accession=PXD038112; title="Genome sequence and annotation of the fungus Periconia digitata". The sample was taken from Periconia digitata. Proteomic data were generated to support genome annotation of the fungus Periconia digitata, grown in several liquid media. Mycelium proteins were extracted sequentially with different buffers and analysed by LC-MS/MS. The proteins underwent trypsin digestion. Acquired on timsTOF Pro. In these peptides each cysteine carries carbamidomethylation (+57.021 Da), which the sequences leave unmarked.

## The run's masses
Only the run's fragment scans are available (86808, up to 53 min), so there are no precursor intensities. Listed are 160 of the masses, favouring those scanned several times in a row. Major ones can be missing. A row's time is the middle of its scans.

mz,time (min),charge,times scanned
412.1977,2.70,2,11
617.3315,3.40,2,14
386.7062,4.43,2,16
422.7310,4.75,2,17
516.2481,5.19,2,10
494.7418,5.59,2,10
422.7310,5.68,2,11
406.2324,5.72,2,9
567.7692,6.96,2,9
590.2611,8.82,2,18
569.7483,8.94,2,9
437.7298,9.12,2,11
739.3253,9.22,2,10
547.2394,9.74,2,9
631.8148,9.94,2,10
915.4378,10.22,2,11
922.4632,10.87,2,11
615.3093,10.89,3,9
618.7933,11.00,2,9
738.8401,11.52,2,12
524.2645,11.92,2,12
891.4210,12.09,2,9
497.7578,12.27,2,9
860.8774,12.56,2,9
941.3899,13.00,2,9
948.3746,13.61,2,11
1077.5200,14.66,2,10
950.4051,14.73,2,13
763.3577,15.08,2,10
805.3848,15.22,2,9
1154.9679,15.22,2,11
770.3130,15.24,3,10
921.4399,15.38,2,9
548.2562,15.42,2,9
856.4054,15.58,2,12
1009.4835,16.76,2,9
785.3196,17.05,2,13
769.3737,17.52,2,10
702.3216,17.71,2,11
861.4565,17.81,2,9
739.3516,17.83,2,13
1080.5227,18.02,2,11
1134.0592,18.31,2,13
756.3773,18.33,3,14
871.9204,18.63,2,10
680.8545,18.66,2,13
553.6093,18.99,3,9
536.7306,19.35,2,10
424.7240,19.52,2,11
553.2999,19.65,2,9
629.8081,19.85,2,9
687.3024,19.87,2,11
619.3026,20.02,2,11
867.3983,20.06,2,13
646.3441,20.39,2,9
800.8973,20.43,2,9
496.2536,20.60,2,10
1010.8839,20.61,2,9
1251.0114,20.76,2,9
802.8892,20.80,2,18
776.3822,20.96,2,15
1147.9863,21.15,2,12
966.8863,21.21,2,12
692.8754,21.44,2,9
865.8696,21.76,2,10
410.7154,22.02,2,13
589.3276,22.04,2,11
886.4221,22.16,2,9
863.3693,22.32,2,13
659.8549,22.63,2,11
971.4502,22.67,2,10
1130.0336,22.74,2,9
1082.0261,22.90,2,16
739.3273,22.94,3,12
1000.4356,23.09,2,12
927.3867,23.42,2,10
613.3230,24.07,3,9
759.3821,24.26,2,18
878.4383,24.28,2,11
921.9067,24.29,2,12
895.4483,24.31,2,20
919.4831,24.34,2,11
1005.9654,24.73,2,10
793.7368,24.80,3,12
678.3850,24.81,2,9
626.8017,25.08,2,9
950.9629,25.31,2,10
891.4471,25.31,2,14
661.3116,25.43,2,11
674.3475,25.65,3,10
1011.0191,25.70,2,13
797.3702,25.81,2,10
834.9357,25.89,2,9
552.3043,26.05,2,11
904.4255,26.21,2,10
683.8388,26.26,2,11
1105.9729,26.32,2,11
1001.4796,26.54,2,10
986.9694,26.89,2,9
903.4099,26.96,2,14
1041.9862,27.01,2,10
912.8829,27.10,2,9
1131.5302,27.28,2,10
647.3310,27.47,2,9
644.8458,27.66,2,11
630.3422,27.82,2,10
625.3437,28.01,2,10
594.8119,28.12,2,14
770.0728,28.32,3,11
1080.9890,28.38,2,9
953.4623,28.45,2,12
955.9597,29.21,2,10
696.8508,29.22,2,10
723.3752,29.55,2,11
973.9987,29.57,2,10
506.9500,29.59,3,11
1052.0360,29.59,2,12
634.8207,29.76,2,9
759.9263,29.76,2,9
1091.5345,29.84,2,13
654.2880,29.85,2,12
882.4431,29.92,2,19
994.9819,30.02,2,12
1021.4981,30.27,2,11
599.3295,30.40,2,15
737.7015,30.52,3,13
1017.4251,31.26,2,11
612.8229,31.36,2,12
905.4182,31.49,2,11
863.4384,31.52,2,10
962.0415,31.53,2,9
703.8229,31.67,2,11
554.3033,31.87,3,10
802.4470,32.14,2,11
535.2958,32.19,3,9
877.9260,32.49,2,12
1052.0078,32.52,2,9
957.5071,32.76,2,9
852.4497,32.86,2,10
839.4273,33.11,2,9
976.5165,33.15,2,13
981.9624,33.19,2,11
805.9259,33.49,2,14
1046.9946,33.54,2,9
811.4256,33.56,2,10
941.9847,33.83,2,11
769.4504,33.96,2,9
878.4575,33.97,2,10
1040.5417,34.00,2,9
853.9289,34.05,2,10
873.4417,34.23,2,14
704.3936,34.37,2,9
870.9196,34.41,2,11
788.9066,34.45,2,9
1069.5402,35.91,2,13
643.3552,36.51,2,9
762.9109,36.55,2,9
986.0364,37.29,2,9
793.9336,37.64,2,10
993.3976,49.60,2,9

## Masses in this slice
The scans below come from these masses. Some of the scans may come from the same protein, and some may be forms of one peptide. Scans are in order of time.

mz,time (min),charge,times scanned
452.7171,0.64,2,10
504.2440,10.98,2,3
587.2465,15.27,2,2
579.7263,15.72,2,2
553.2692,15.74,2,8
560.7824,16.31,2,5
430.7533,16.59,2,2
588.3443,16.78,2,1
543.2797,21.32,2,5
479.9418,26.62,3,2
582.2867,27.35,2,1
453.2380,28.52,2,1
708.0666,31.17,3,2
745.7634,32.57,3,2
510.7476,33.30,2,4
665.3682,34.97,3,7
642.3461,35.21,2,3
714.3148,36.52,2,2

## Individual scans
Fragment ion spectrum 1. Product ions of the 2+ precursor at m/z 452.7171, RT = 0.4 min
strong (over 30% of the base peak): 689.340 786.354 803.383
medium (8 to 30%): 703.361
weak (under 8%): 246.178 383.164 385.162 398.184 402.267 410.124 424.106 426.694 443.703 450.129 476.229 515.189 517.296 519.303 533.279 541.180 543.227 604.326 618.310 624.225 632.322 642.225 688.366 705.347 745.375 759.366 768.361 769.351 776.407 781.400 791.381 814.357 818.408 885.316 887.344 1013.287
Assigned peaks:
246.178  y2
402.267  y4
517.296  y5
632.322  y6
642.225  b7-NH3
689.340  y7
786.354  y8-NH3
803.383  y8
Proposed sequence: TNGDDGVVK
Estimated probability: 99%
Protein: CAP20-like protein (PDIGIT_LOCUS8501, A0A9W4XNX9)

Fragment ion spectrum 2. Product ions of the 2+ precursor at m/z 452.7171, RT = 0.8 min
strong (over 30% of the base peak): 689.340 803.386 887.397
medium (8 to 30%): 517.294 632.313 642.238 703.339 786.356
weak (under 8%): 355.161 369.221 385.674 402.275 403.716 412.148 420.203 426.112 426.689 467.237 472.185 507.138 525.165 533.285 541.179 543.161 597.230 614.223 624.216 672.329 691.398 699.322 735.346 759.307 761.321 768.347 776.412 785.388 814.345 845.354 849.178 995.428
Same precursor as scan 1 and at about the same time. The peaks in common include that scan's y4, y5, y6, y7 and y8.
Assigned peaks:
402.275  y4
517.294  y5
543.161  b6-NH3
632.313  y6
642.238  b7-NH3
672.329  y7-NH3
689.340  y7
785.388  y8-H2O
786.356  y8-NH3
803.386  y8
Proposed sequence: TNGDDGVVK
Estimated probability: 99%
Protein: CAP20-like protein (PDIGIT_LOCUS8501, A0A9W4XNX9)

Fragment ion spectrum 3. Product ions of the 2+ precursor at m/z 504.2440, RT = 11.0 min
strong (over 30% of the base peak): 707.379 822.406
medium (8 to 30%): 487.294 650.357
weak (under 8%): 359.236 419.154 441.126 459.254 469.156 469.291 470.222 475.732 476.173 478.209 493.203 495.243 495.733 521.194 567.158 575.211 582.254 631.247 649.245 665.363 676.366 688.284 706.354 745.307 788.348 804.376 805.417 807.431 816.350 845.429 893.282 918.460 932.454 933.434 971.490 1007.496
Assigned peaks:
359.236  y3
475.732  y8++
487.294  y4
493.203  a5
495.243  parent-H2O++
495.733  parent-NH3++
521.194  b5
631.247  b6-H2O
649.245  b6
650.357  y5
707.379  y6
745.307  b7-NH3
816.350  b8-NH3
822.406  y7
932.454  y8-H2O
933.434  y8-NH3
Proposed sequence: GQDGYQIAR
Estimated probability: 99%
Protein: CAP20-like protein (PDIGIT_LOCUS8501, A0A9W4XNX9)

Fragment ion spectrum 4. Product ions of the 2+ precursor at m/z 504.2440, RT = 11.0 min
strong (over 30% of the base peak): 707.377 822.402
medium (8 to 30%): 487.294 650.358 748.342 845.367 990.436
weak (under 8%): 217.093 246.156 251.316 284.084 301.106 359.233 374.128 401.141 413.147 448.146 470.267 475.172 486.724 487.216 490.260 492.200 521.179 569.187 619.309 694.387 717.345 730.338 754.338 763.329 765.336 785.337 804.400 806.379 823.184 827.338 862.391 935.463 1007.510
Same precursor as scan 3 and at about the same time. Shared peaks include that scan's y3, y4, y5, y6 and y7.
Assigned peaks:
246.156  y2
284.084  b3-NH3
359.233  y3
470.267  y4-NH3
487.294  y4
650.358  y5
707.377  y6
804.400  y7-H2O
822.402  y7
Proposed sequence: GQDGYQIAR
Estimated probability: 99%
Protein: CAP20-like protein (PDIGIT_LOCUS8501, A0A9W4XNX9)

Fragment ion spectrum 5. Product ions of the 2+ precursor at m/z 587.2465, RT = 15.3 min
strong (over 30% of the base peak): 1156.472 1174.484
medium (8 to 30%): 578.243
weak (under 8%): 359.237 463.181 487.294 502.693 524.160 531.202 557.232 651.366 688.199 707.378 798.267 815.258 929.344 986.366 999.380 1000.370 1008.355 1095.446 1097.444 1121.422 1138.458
Assigned peaks:
359.237  y3
487.294  y4
578.243  parent-H2O++
707.378  y6
Proposed sequence: IGQDGYQIAR and an iron(III) ion in place of three protons (+52.911 Da), position not fixed by the fragments
Estimated probability: 40%
Protein: CAP20-like protein (PDIGIT_LOCUS8501, A0A9W4XNX9), if the peptide is right

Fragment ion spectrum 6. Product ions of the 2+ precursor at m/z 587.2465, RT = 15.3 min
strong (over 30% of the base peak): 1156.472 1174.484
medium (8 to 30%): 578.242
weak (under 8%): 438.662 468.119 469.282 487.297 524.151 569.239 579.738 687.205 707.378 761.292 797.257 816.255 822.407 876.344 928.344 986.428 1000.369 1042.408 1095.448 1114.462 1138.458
Assigned peaks:
487.297  y4
578.242  parent-H2O++
687.205  b6
707.378  y6
797.257  b7-H2O
928.344  b8
1042.408  y9-H2O
Proposed sequence: IGQDGYQIAR + an iron(III) ion in place of three protons (+52.911 Da) (site open)
Estimated probability: 40%
Protein: CAP20-like protein (PDIGIT_LOCUS8501, A0A9W4XNX9), if the peptide is right

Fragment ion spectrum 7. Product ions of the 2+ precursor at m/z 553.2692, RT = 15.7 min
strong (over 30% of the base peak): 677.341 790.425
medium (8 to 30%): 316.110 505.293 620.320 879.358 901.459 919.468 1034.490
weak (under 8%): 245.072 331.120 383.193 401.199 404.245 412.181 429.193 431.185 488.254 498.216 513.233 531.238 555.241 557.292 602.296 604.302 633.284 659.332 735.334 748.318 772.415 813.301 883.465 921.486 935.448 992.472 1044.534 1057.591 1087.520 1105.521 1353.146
Assigned peaks:
245.072  internal DE
316.110  b3
331.120  internal GDTG
401.199  a4
404.245  y4
429.193  b4
505.293  y5
620.320  y6
659.332  y7-H2O
677.341  y7
772.415  y8-H2O
790.425  y8
901.459  y9-H2O
919.468  y9
1034.490  y10
1105.521  parent
Proposed sequence: ADELGDTGLSK
Estimated probability: 99%
Protein: CAP20-like protein (PDIGIT_LOCUS8501, A0A9W4XNX9)

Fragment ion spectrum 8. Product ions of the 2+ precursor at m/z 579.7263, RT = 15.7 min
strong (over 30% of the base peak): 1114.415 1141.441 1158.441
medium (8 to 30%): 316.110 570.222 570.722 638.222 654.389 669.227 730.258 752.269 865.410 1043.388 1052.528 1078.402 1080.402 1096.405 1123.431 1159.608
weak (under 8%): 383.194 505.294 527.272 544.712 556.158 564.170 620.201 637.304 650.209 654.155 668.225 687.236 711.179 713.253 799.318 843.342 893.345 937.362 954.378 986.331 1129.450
Assigned peaks:
316.110  b3
505.294  y5
570.722  parent-H2O++
654.155  b6
730.258  y7
843.342  y8
954.378  y9-H2O
1158.441  parent
Proposed sequence: ADELGDTGLSK + an iron(III) ion in place of three protons (+52.911 Da) (site open)
Estimated probability: 40%
Protein: CAP20-like protein (PDIGIT_LOCUS8501, A0A9W4XNX9), if the peptide is right

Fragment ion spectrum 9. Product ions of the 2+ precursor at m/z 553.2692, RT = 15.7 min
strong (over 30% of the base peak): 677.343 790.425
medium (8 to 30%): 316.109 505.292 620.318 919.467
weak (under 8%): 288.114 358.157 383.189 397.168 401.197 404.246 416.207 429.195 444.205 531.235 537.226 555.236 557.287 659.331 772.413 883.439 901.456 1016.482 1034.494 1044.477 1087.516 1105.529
Same precursor as scan 7 and at about the same time. Shared peaks include scan 7's b4, y4, y5, y6, y7, y8, y9 and y10.
Assigned peaks:
288.114  a3
316.109  b3
358.157  internal DEL
401.197  a4
404.246  y4
429.195  b4
505.292  y5
620.318  y6
659.331  y7-H2O
677.343  y7
772.413  y8-H2O
790.425  y8
901.456  y9-H2O
919.467  y9
1016.482  y10-H2O
1034.494  y10
1105.529  parent
Proposed sequence: ADELGDTGLSK
Estimated probability: 99%
Protein: CAP20-like protein (PDIGIT_LOCUS8501, A0A9W4XNX9)

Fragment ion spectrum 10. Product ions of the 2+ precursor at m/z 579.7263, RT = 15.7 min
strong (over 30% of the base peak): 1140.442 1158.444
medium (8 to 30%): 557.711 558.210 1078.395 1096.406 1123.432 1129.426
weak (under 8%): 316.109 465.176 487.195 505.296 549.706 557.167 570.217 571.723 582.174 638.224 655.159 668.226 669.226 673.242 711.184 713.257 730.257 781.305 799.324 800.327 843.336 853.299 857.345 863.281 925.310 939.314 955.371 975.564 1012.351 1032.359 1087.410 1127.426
Assigned peaks:
316.109  b3
505.296  y5
673.242  y6
730.257  y7
843.336  y8
925.310  b9
955.371  y9-NH3
1012.351  b10
1087.410  y10
1158.444  parent
Proposed sequence: ADELGDTGLSK + an iron(III) ion in place of three protons (+52.911 Da) (site open)
Estimated probability: 40%
Protein: CAP20-like protein (PDIGIT_LOCUS8501, A0A9W4XNX9), if the peptide is right

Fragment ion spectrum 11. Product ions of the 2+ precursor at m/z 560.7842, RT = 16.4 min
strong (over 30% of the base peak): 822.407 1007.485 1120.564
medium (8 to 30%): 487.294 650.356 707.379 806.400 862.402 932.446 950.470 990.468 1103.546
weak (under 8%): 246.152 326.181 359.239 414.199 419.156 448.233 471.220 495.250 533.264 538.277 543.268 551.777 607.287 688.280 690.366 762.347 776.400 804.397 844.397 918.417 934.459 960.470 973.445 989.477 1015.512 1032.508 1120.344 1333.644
Against scan 3, the neutral mass is about 113.08 Da heavier. The peaks in common include scan 3's y3, y4, y5, y6 and y7.
Assigned peaks:
246.152  y2
359.239  y3
414.199  b4
471.220  b5
487.294  y4
495.250  y9-H2O++
551.777  parent-H2O++
650.356  y5
690.366  y6-NH3
707.379  y6
762.347  b7
804.397  y7-H2O
822.407  y7
932.446  y8-H2O
950.470  y8
989.477  y9-H2O
990.468  y9-NH3
1007.485  y9
1120.564  parent
Proposed sequence: IGQDGYQIAR
Estimated probability: 99%
Protein: CAP20-like protein (PDIGIT_LOCUS8501, A0A9W4XNX9)

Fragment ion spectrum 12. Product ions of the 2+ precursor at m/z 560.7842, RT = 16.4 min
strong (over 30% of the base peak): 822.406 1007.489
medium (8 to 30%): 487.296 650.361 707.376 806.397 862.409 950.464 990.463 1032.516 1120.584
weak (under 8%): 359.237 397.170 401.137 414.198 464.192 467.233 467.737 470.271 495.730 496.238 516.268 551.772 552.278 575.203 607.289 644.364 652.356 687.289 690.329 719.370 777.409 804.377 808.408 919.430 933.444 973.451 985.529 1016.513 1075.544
The same precursor as scan 11 and at about the same time. Recurring here: that scan's b4, y3, y4, y5, y6, y7, y8 and y9.
Assigned peaks:
359.237  y3
397.170  b4-NH3
414.198  b4
467.233  y8-NH3++
470.271  y4-NH3
487.296  y4
495.730  y9-NH3++
551.772  parent-H2O++
552.278  parent-NH3++
650.361  y5
707.376  y6
822.406  y7
933.444  y8-NH3
950.464  y8
990.463  y9-NH3
1007.489  y9
Proposed sequence: IGQDGYQIAR
Estimated probability: 99%
Protein: CAP20-like protein (PDIGIT_LOCUS8501, A0A9W4XNX9)

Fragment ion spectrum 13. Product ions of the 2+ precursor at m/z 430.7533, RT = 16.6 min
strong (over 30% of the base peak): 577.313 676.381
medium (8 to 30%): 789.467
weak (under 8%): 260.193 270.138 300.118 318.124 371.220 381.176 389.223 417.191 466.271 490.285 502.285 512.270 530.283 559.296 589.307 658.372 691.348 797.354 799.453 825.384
Assigned peaks:
260.193  y2
300.118  internal STE-H2O
318.124  internal STE
371.220  b4
417.191  internal VSTE
490.285  y4
559.296  y5-H2O
577.313  y5
658.372  y6-H2O
676.381  y6
789.467  y7
Proposed sequence: ALVSTELK
Estimated probability: 99%
Protein: CAP20-like protein (PDIGIT_LOCUS8501, A0A9W4XNX9)

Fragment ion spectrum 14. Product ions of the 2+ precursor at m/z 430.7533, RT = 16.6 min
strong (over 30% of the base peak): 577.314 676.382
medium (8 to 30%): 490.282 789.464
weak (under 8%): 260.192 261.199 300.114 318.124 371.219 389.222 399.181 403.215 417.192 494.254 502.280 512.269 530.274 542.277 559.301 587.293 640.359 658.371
The same precursor as scan 13 and at about the same time. Recurring here: that scan's y2, y4, y5, y6 and y7.
Assigned peaks:
260.192  y2
300.114  internal STE-H2O
318.124  internal STE
417.192  internal VSTE
490.282  y4
559.301  y5-H2O
577.314  y5
658.371  y6-H2O
676.382  y6
789.464  y7
Proposed sequence: ALVSTELK
Estimated probability: 99%
Protein: CAP20-like protein (PDIGIT_LOCUS8501, A0A9W4XNX9)

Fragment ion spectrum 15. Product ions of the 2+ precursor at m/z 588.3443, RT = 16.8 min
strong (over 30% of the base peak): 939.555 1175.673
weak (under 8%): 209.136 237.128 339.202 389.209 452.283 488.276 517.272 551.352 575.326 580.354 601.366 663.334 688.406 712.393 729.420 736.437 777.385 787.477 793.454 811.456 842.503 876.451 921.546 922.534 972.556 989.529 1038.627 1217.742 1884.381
Assigned peaks:
209.136  a2
339.202  internal PLQ
389.209  y4
452.283  internal PLQL
488.276  y5
551.352  internal PLQLV
575.326  b5
601.366  y6
688.406  b6
712.393  y7-NH3
729.420  y7
787.477  b7
842.503  y8
922.534  y9-NH3
939.555  y9
972.556  b9
1038.627  y10
1175.673  parent
Proposed sequence: HVPLQLVGQGK
Estimated probability: 99%
Protein: CAP20-like protein (PDIGIT_LOCUS8501, A0A9W4XNX9)

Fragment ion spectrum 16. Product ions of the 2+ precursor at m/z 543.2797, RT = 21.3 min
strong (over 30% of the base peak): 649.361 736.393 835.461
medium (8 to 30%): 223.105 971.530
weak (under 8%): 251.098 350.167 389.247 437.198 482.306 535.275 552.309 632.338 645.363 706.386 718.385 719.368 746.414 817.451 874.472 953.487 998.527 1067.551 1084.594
Assigned peaks:
223.105  a2
251.098  b2
350.167  b3
389.247  y3
437.198  b4
552.309  y4
632.338  y5-NH3
649.361  y5
718.385  y6-H2O
719.368  y6-NH3
736.393  y6
817.451  y7-H2O
835.461  y7
998.527  y8
Proposed sequence: SYVSPYLTR
Estimated probability: 99%
Protein: CAP20-like protein (PDIGIT_LOCUS8501, A0A9W4XNX9)

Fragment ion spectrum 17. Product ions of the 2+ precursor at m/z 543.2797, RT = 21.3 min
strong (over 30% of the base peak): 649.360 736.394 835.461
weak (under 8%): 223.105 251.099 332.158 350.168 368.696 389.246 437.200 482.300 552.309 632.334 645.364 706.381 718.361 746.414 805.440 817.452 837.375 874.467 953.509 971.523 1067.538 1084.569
Same precursor as scan 16 and at about the same time. Shared peaks include scan 16's b2, b3, b4, y3, y4, y5, y6 and y7.
Assigned peaks:
223.105  a2
251.099  b2
332.158  b3-H2O
350.168  b3
368.696  y6++
389.246  y3
437.200  b4
552.309  y4
632.334  y5-NH3
649.360  y5
736.394  y6
817.452  y7-H2O
835.461  y7
Proposed sequence: SYVSPYLTR
Estimated probability: 99%
Protein: CAP20-like protein (PDIGIT_LOCUS8501, A0A9W4XNX9)

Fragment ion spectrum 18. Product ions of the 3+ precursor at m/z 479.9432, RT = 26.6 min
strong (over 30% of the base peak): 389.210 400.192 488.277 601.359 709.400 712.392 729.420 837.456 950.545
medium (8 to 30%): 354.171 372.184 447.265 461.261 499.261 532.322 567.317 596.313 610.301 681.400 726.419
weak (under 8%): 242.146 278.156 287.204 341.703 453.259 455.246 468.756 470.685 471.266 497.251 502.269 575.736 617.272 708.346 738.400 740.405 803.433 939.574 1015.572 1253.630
Compared with scan 15, the neutral mass is about 262.13 Da heavier. The peaks in common include that scan's y4, y5, y6 and y7. Moved by the same mass: scan 15's b5 to 837.456 (b7 here), b6 to 950.545 (b8 here).
Assigned peaks:
242.146  internal LQ
372.184  y4-NH3
389.210  y4
400.192  b3
447.265  internal HVPL
471.266  a4
488.277  y5
499.261  b4
596.313  b5
601.359  y6
681.400  a6
709.400  b6
712.392  y7-NH3
729.420  y7
837.456  b7
950.545  b8
Proposed sequence: YVHVPLQLVGQGK
Estimated probability: 99%
Protein: CAP20-like protein (PDIGIT_LOCUS8501, A0A9W4XNX9)

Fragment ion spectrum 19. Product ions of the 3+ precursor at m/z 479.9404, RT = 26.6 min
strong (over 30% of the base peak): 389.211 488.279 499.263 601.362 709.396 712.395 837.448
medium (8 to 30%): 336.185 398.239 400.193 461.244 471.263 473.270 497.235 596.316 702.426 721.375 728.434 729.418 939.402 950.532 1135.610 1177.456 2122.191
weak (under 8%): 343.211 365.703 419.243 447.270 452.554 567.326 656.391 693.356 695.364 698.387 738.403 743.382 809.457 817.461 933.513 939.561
The same precursor as scan 18 and at about the same time. Recurring here: that scan's b5, b6, b7, b8, y4, y5, y6 and y7.
Assigned peaks:
389.211  y4
398.239  internal QLVG
400.193  b3
447.270  internal HVPL
488.279  y5
499.263  b4
596.316  b5
601.362  y6
709.396  b6
712.395  y7-NH3
729.418  y7
809.457  a7
837.448  b7
933.513  b8-NH3
939.561  y9
950.532  b8
Proposed sequence: YVHVPLQLVGQGK
Estimated probability: 99%
Protein: CAP20-like protein (PDIGIT_LOCUS8501, A0A9W4XNX9)

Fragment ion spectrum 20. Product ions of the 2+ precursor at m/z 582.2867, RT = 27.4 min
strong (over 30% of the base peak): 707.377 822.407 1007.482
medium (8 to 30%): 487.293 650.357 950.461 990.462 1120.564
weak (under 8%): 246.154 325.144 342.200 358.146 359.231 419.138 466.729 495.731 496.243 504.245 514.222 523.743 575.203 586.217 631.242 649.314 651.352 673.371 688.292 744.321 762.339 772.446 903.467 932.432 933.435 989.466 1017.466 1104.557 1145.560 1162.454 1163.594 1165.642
Compared with scan 11, this peptide measures about 43.00 Da heavier. Recurring here: scan 11's y2, y4, y5, y6, y7, y8 and y9. Moved by the same mass: scan 11's b5 to 514.222.
Assigned peaks:
246.154  y2
325.144  b3-NH3
466.729  y8-H2O++
487.293  y4
495.731  y9-NH3++
504.245  y9++
514.222  b5
650.357  y5
707.377  y6
822.407  y7
933.435  y8-NH3
950.461  y8
989.466  b9
990.462  y9-NH3
1007.482  y9
Proposed sequence: (carb)-IGQDGYQIAR
Estimated probability: 85%
Protein: CAP20-like protein (PDIGIT_LOCUS8501, A0A9W4XNX9)

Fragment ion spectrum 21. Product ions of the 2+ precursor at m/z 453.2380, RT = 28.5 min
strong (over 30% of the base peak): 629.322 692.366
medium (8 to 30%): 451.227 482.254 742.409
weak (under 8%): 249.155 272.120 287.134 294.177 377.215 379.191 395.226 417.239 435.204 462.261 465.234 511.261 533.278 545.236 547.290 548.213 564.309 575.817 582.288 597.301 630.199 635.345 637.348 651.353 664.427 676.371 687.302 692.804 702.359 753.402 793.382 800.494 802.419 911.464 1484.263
Assigned peaks:
249.155  a2
294.177  y2
377.215  y3-H2O
395.226  y3
465.234  y4-NH3
482.254  y4
511.261  b4
629.322  y5
742.409  y6
Proposed sequence: YLFSTFK
Estimated probability: 99%
Protein: CAP20-like protein (PDIGIT_LOCUS8501, A0A9W4XNX9)

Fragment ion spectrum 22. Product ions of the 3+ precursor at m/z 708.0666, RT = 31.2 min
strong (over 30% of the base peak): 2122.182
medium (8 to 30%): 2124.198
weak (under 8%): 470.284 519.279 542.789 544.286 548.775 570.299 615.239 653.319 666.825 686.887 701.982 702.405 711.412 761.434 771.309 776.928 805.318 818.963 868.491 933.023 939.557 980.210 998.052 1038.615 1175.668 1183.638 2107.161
Assigned peaks:
470.284  y9++
542.789  b9++
702.405  parent-NH3+++
761.434  b13++
933.023  y17++
939.557  y9
1038.615  y10
1175.668  y11
1183.638  b10
2122.182  parent
Proposed sequence: KETVINYVHVPLQLVGQGK
Estimated probability: 90%
Protein: CAP20-like protein (PDIGIT_LOCUS8501, A0A9W4XNX9)

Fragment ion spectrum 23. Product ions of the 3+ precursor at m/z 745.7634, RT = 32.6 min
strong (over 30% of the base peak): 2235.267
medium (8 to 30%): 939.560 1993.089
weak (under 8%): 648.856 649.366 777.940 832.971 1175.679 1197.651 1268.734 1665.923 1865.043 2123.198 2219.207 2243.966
Assigned peaks:
832.971  y15++
939.560  y9
1175.679  y11
1197.651  b10
1865.043  y17
2235.267  parent
Proposed sequence: LKETVINYVHVPLQLVGQGK
Estimated probability: 90%
Protein: CAP20-like protein (PDIGIT_LOCUS8501, A0A9W4XNX9)

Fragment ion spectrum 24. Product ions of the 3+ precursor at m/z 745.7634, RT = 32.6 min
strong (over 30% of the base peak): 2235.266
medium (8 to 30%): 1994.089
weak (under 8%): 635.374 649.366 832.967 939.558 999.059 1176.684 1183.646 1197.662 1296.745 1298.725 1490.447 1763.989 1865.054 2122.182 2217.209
Same precursor as scan 23 and at about the same time. Recurring here: scan 23's b10, y9, y15++ and y17.
Assigned peaks:
832.967  y15++
939.558  y9
1197.662  b10
1296.745  b11
1763.989  y16
1865.054  y17
1994.089  y18
2122.182  y19
2235.266  parent
Proposed sequence: LKETVINYVHVPLQLVGQGK
Estimated probability: 90%
Protein: CAP20-like protein (PDIGIT_LOCUS8501, A0A9W4XNX9)

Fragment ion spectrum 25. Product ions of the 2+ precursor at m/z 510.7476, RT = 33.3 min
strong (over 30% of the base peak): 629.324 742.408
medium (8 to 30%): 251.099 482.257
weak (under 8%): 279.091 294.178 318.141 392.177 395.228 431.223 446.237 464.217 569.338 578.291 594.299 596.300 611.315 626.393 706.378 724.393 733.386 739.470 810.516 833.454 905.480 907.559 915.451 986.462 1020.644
Relative to scan 21, the neutral mass is about 115.02 Da heavier. The peaks in common include that scan's y2, y3, y4, y5 and y6.
Assigned peaks:
251.099  a2
279.091  b2
294.178  y2
392.177  b3
395.228  y3
482.257  y4
611.315  y5-H2O
629.324  y5
724.393  y6-H2O
742.408  y6
905.480  y7
Proposed sequence: DYLFSTFK
Estimated probability: 99%
Protein: CAP20-like protein (PDIGIT_LOCUS8501, A0A9W4XNX9)

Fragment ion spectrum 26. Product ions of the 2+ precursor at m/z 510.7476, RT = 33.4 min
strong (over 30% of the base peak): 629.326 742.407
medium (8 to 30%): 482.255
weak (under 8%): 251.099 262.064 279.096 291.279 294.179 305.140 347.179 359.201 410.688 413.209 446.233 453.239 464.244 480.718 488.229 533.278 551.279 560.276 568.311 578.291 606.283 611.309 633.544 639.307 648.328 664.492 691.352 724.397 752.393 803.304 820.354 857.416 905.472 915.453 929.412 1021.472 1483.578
Same precursor as scan 25 and at about the same time. Recurring here: scan 25's b2, y2, y4, y5, y6 and y7.
Assigned peaks:
251.099  a2
279.096  b2
294.179  y2
453.239  y7++
464.244  y4-H2O
482.255  y4
611.309  y5-H2O
629.326  y5
724.397  y6-H2O
742.407  y6
905.472  y7
Proposed sequence: DYLFSTFK
Estimated probability: 99%
Protein: CAP20-like protein (PDIGIT_LOCUS8501, A0A9W4XNX9)

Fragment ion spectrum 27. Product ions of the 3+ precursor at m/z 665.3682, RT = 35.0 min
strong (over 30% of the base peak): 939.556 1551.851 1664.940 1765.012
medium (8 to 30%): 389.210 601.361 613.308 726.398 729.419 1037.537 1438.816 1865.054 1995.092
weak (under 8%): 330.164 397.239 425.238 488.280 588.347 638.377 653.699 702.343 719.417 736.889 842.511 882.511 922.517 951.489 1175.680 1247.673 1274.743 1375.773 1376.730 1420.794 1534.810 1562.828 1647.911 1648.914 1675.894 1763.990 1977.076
Against scan 23, the neutral mass is about 241.19 Da lighter. The peaks in common include scan 23's y9, y11 and y17.
Assigned peaks:
330.164  b3
389.210  y4
425.238  b4-H2O
488.280  y5
588.347  y11++
601.361  y6
702.343  b6-H2O
719.417  y13++
729.419  y7
842.511  y8
882.511  y16++
922.517  y9-NH3
939.556  y9
1037.537  b9-H2O
1175.680  y11
1247.673  b11-H2O
1274.743  y12
1376.730  b12-NH3
1420.794  y13-NH3
1534.810  y14-NH3
1551.851  y14
1647.911  y15-NH3
1648.914  y15-NH3 13C
1664.940  y15
1763.990  y16
1865.054  y17
Proposed sequence: ETVINYVHVPLQLVGQGK
Estimated probability: 99%
Protein: CAP20-like protein (PDIGIT_LOCUS8501, A0A9W4XNX9)

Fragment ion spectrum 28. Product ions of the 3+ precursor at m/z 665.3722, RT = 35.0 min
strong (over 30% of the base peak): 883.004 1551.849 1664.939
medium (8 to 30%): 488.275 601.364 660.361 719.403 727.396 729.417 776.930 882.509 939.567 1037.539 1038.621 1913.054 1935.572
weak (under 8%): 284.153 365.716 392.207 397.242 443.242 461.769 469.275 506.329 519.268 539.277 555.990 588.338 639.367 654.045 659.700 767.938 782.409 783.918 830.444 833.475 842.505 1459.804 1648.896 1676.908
The same precursor as scan 27 and at about the same time. The peaks in common include that scan's y7, y8, y9, y11++, y13++, y14, y15 and y16++.
Assigned peaks:
443.242  b4
461.769  y9-NH3++
488.275  y5
519.268  b9-H2O++
539.277  b5-H2O
588.338  y11++
601.364  y6
659.700  parent-NH3+++
719.403  y13++
729.417  y7
842.505  y8
882.509  y16++
939.567  y9
1037.539  b9-H2O
1038.621  y10
1551.849  y14
1664.939  y15
Proposed sequence: ETVINYVHVPLQLVGQGK
Estimated probability: 99%
Protein: CAP20-like protein (PDIGIT_LOCUS8501, A0A9W4XNX9)

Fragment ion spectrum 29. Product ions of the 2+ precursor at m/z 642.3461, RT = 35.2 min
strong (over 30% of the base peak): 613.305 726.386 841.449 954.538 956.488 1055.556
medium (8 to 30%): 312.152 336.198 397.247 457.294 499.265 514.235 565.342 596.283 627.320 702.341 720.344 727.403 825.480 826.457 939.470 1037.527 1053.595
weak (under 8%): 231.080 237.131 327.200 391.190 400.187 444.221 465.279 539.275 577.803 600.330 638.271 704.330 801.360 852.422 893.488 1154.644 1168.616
Against scan 27, this peptide measures about 710.41 Da lighter. Moved by the same mass: scan 27's y11 to 465.279 (y4 here), y14 to 841.449 (y7 here), y15 to 954.538 (y8 here), y16 to 1053.595 (y9 here), y17 to 1154.644 (y10 here).
Assigned peaks:
237.131  internal VH
312.152  b3-H2O
327.200  internal VIN
336.198  internal VHV
465.279  y4
499.265  internal YVHV
514.235  internal NYVH
539.275  b5-H2O
702.341  b6-H2O
720.344  b6
727.403  y6
841.449  y7
939.470  b8-NH3
954.538  y8
956.488  b8
1037.527  b9-H2O
1053.595  y9
1055.556  b9
1154.644  y10
Proposed sequence: ETVINYVHVPL
Estimated probability: 99%
Protein: CAP20-like protein (PDIGIT_LOCUS8501, A0A9W4XNX9)

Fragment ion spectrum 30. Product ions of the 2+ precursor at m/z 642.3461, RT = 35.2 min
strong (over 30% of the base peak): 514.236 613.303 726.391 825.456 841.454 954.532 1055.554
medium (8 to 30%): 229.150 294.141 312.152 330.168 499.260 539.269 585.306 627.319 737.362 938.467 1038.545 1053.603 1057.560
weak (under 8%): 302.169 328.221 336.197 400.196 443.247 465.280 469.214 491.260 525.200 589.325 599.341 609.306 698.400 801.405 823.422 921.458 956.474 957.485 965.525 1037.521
The same precursor as scan 29 and at about the same time. The peaks in common include that scan's b8, b9, y4, y7, y8 and y9.
Assigned peaks:
229.150  y2
302.169  a3
312.152  b3-H2O
328.221  y3
330.168  b3
400.196  internal YVH
443.247  b4
465.280  y4
499.260  internal YVHV
514.236  internal NYVH
801.405  b7-H2O
841.454  y7
938.467  b8-H2O
954.532  y8
956.474  b8
957.485  b8 13C
1037.521  b9-H2O
1053.603  y9
1055.554  b9
Proposed sequence: ETVINYVHVPL
Estimated probability: 99%
Protein: CAP20-like protein (PDIGIT_LOCUS8501, A0A9W4XNX9)

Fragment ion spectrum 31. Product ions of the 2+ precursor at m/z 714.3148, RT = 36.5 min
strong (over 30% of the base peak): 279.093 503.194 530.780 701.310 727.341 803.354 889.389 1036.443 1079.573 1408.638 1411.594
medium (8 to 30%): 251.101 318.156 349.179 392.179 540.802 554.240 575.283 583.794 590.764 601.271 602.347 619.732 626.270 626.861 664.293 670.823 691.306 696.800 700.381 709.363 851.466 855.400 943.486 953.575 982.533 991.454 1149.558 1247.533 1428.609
Compared with scan 25, the neutral mass is about 407.13 Da heavier. The peaks in common include that scan's b2 and b3. Moved by the same mass: that scan's y2 to 701.310 (y5 here), y4 to 889.389 (y7 here), y5 to 1036.443 (y8 here), y6 to 1149.558 (y9 here).
Assigned peaks:
251.101  a2
279.093  b2
392.179  b3
554.240  y4
575.283  y9++
626.270  b5
701.310  y5
727.341  b6
889.389  y7
1036.443  y8
1149.558  y9
Proposed sequence: DYLFSTFKDEY
Estimated probability: 99%
Protein: CAP20-like protein (PDIGIT_LOCUS8501, A0A9W4XNX9)

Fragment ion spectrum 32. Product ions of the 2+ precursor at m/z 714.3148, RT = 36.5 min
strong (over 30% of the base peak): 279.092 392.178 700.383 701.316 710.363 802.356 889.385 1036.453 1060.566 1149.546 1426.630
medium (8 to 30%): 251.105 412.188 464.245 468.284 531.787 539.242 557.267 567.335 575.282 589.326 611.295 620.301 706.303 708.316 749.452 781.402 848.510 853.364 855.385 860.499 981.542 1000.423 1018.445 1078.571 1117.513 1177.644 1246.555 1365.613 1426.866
The same precursor as scan 31 and at about the same time. Shared peaks include scan 31's b2, b3, y5, y7, y8, y9 and y9++.
Assigned peaks:
251.105  a2
279.092  b2
392.178  b3
464.245  internal STFK
539.242  b4
575.282  y9++
701.316  y5
802.356  y6
889.385  y7
1018.445  y8-H2O
1036.453  y8
1117.513  b9
1149.546  y9
1246.555  b10
Proposed sequence: DYLFSTFKDEY
Estimated probability: 99%
Protein: CAP20-like protein (PDIGIT_LOCUS8501, A0A9W4XNX9)

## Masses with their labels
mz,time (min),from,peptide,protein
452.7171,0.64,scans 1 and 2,TNGDDGVVK,CAP20-like protein (A0A9W4XNX9)
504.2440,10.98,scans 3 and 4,GQDGYQIAR,CAP20-like protein (A0A9W4XNX9)
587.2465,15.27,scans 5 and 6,"IGQDGYQIAR and an iron(III) ion in place of three protons (+52.911 Da), position not fixed by the fragments (only a guess)","CAP20-like protein (A0A9W4XNX9), if the peptide is right"
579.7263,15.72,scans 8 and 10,ADELGDTGLSK + an iron(III) ion in place of three protons (+52.911 Da) (site open) (only a guess),"CAP20-like protein (A0A9W4XNX9), if the peptide is right"
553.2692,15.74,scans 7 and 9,ADELGDTGLSK,CAP20-like protein (A0A9W4XNX9)
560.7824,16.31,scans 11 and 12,IGQDGYQIAR,CAP20-like protein (A0A9W4XNX9)
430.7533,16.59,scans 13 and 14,ALVSTELK,CAP20-like protein (A0A9W4XNX9)
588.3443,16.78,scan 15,HVPLQLVGQGK,CAP20-like protein (A0A9W4XNX9)
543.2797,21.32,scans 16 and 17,SYVSPYLTR,CAP20-like protein (A0A9W4XNX9)
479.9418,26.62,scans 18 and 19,YVHVPLQLVGQGK,CAP20-like protein (A0A9W4XNX9)
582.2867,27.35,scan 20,(carb)-IGQDGYQIAR,CAP20-like protein (A0A9W4XNX9)
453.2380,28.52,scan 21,YLFSTFK,CAP20-like protein (A0A9W4XNX9)
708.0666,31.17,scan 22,KETVINYVHVPLQLVGQGK,CAP20-like protein (A0A9W4XNX9)
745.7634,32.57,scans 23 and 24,LKETVINYVHVPLQLVGQGK,CAP20-like protein (A0A9W4XNX9)
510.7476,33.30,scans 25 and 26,DYLFSTFK,CAP20-like protein (A0A9W4XNX9)
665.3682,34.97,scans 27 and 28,ETVINYVHVPLQLVGQGK,CAP20-like protein (A0A9W4XNX9)
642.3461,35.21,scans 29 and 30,ETVINYVHVPL,CAP20-like protein (A0A9W4XNX9)
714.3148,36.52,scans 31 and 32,DYLFSTFKDEY,CAP20-like protein (A0A9W4XNX9)

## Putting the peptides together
- Scans 1, 2, 3, 4, 7, 9, 11, 12, 13, 14, 15, 16, 17, 18, 19, 20, 21, 22, 23, 24, 25, 26, 27, 28, 29, 30, 31 and 32: 15 peptides of CAP20-like protein (PDIGIT_LOCUS8501, A0A9W4XNX9). These scans cover residues 77-96, 111-141, 144-152 and 156-173 of its 188 residues. Scans 5, 6, 8 and 10 may belong here too.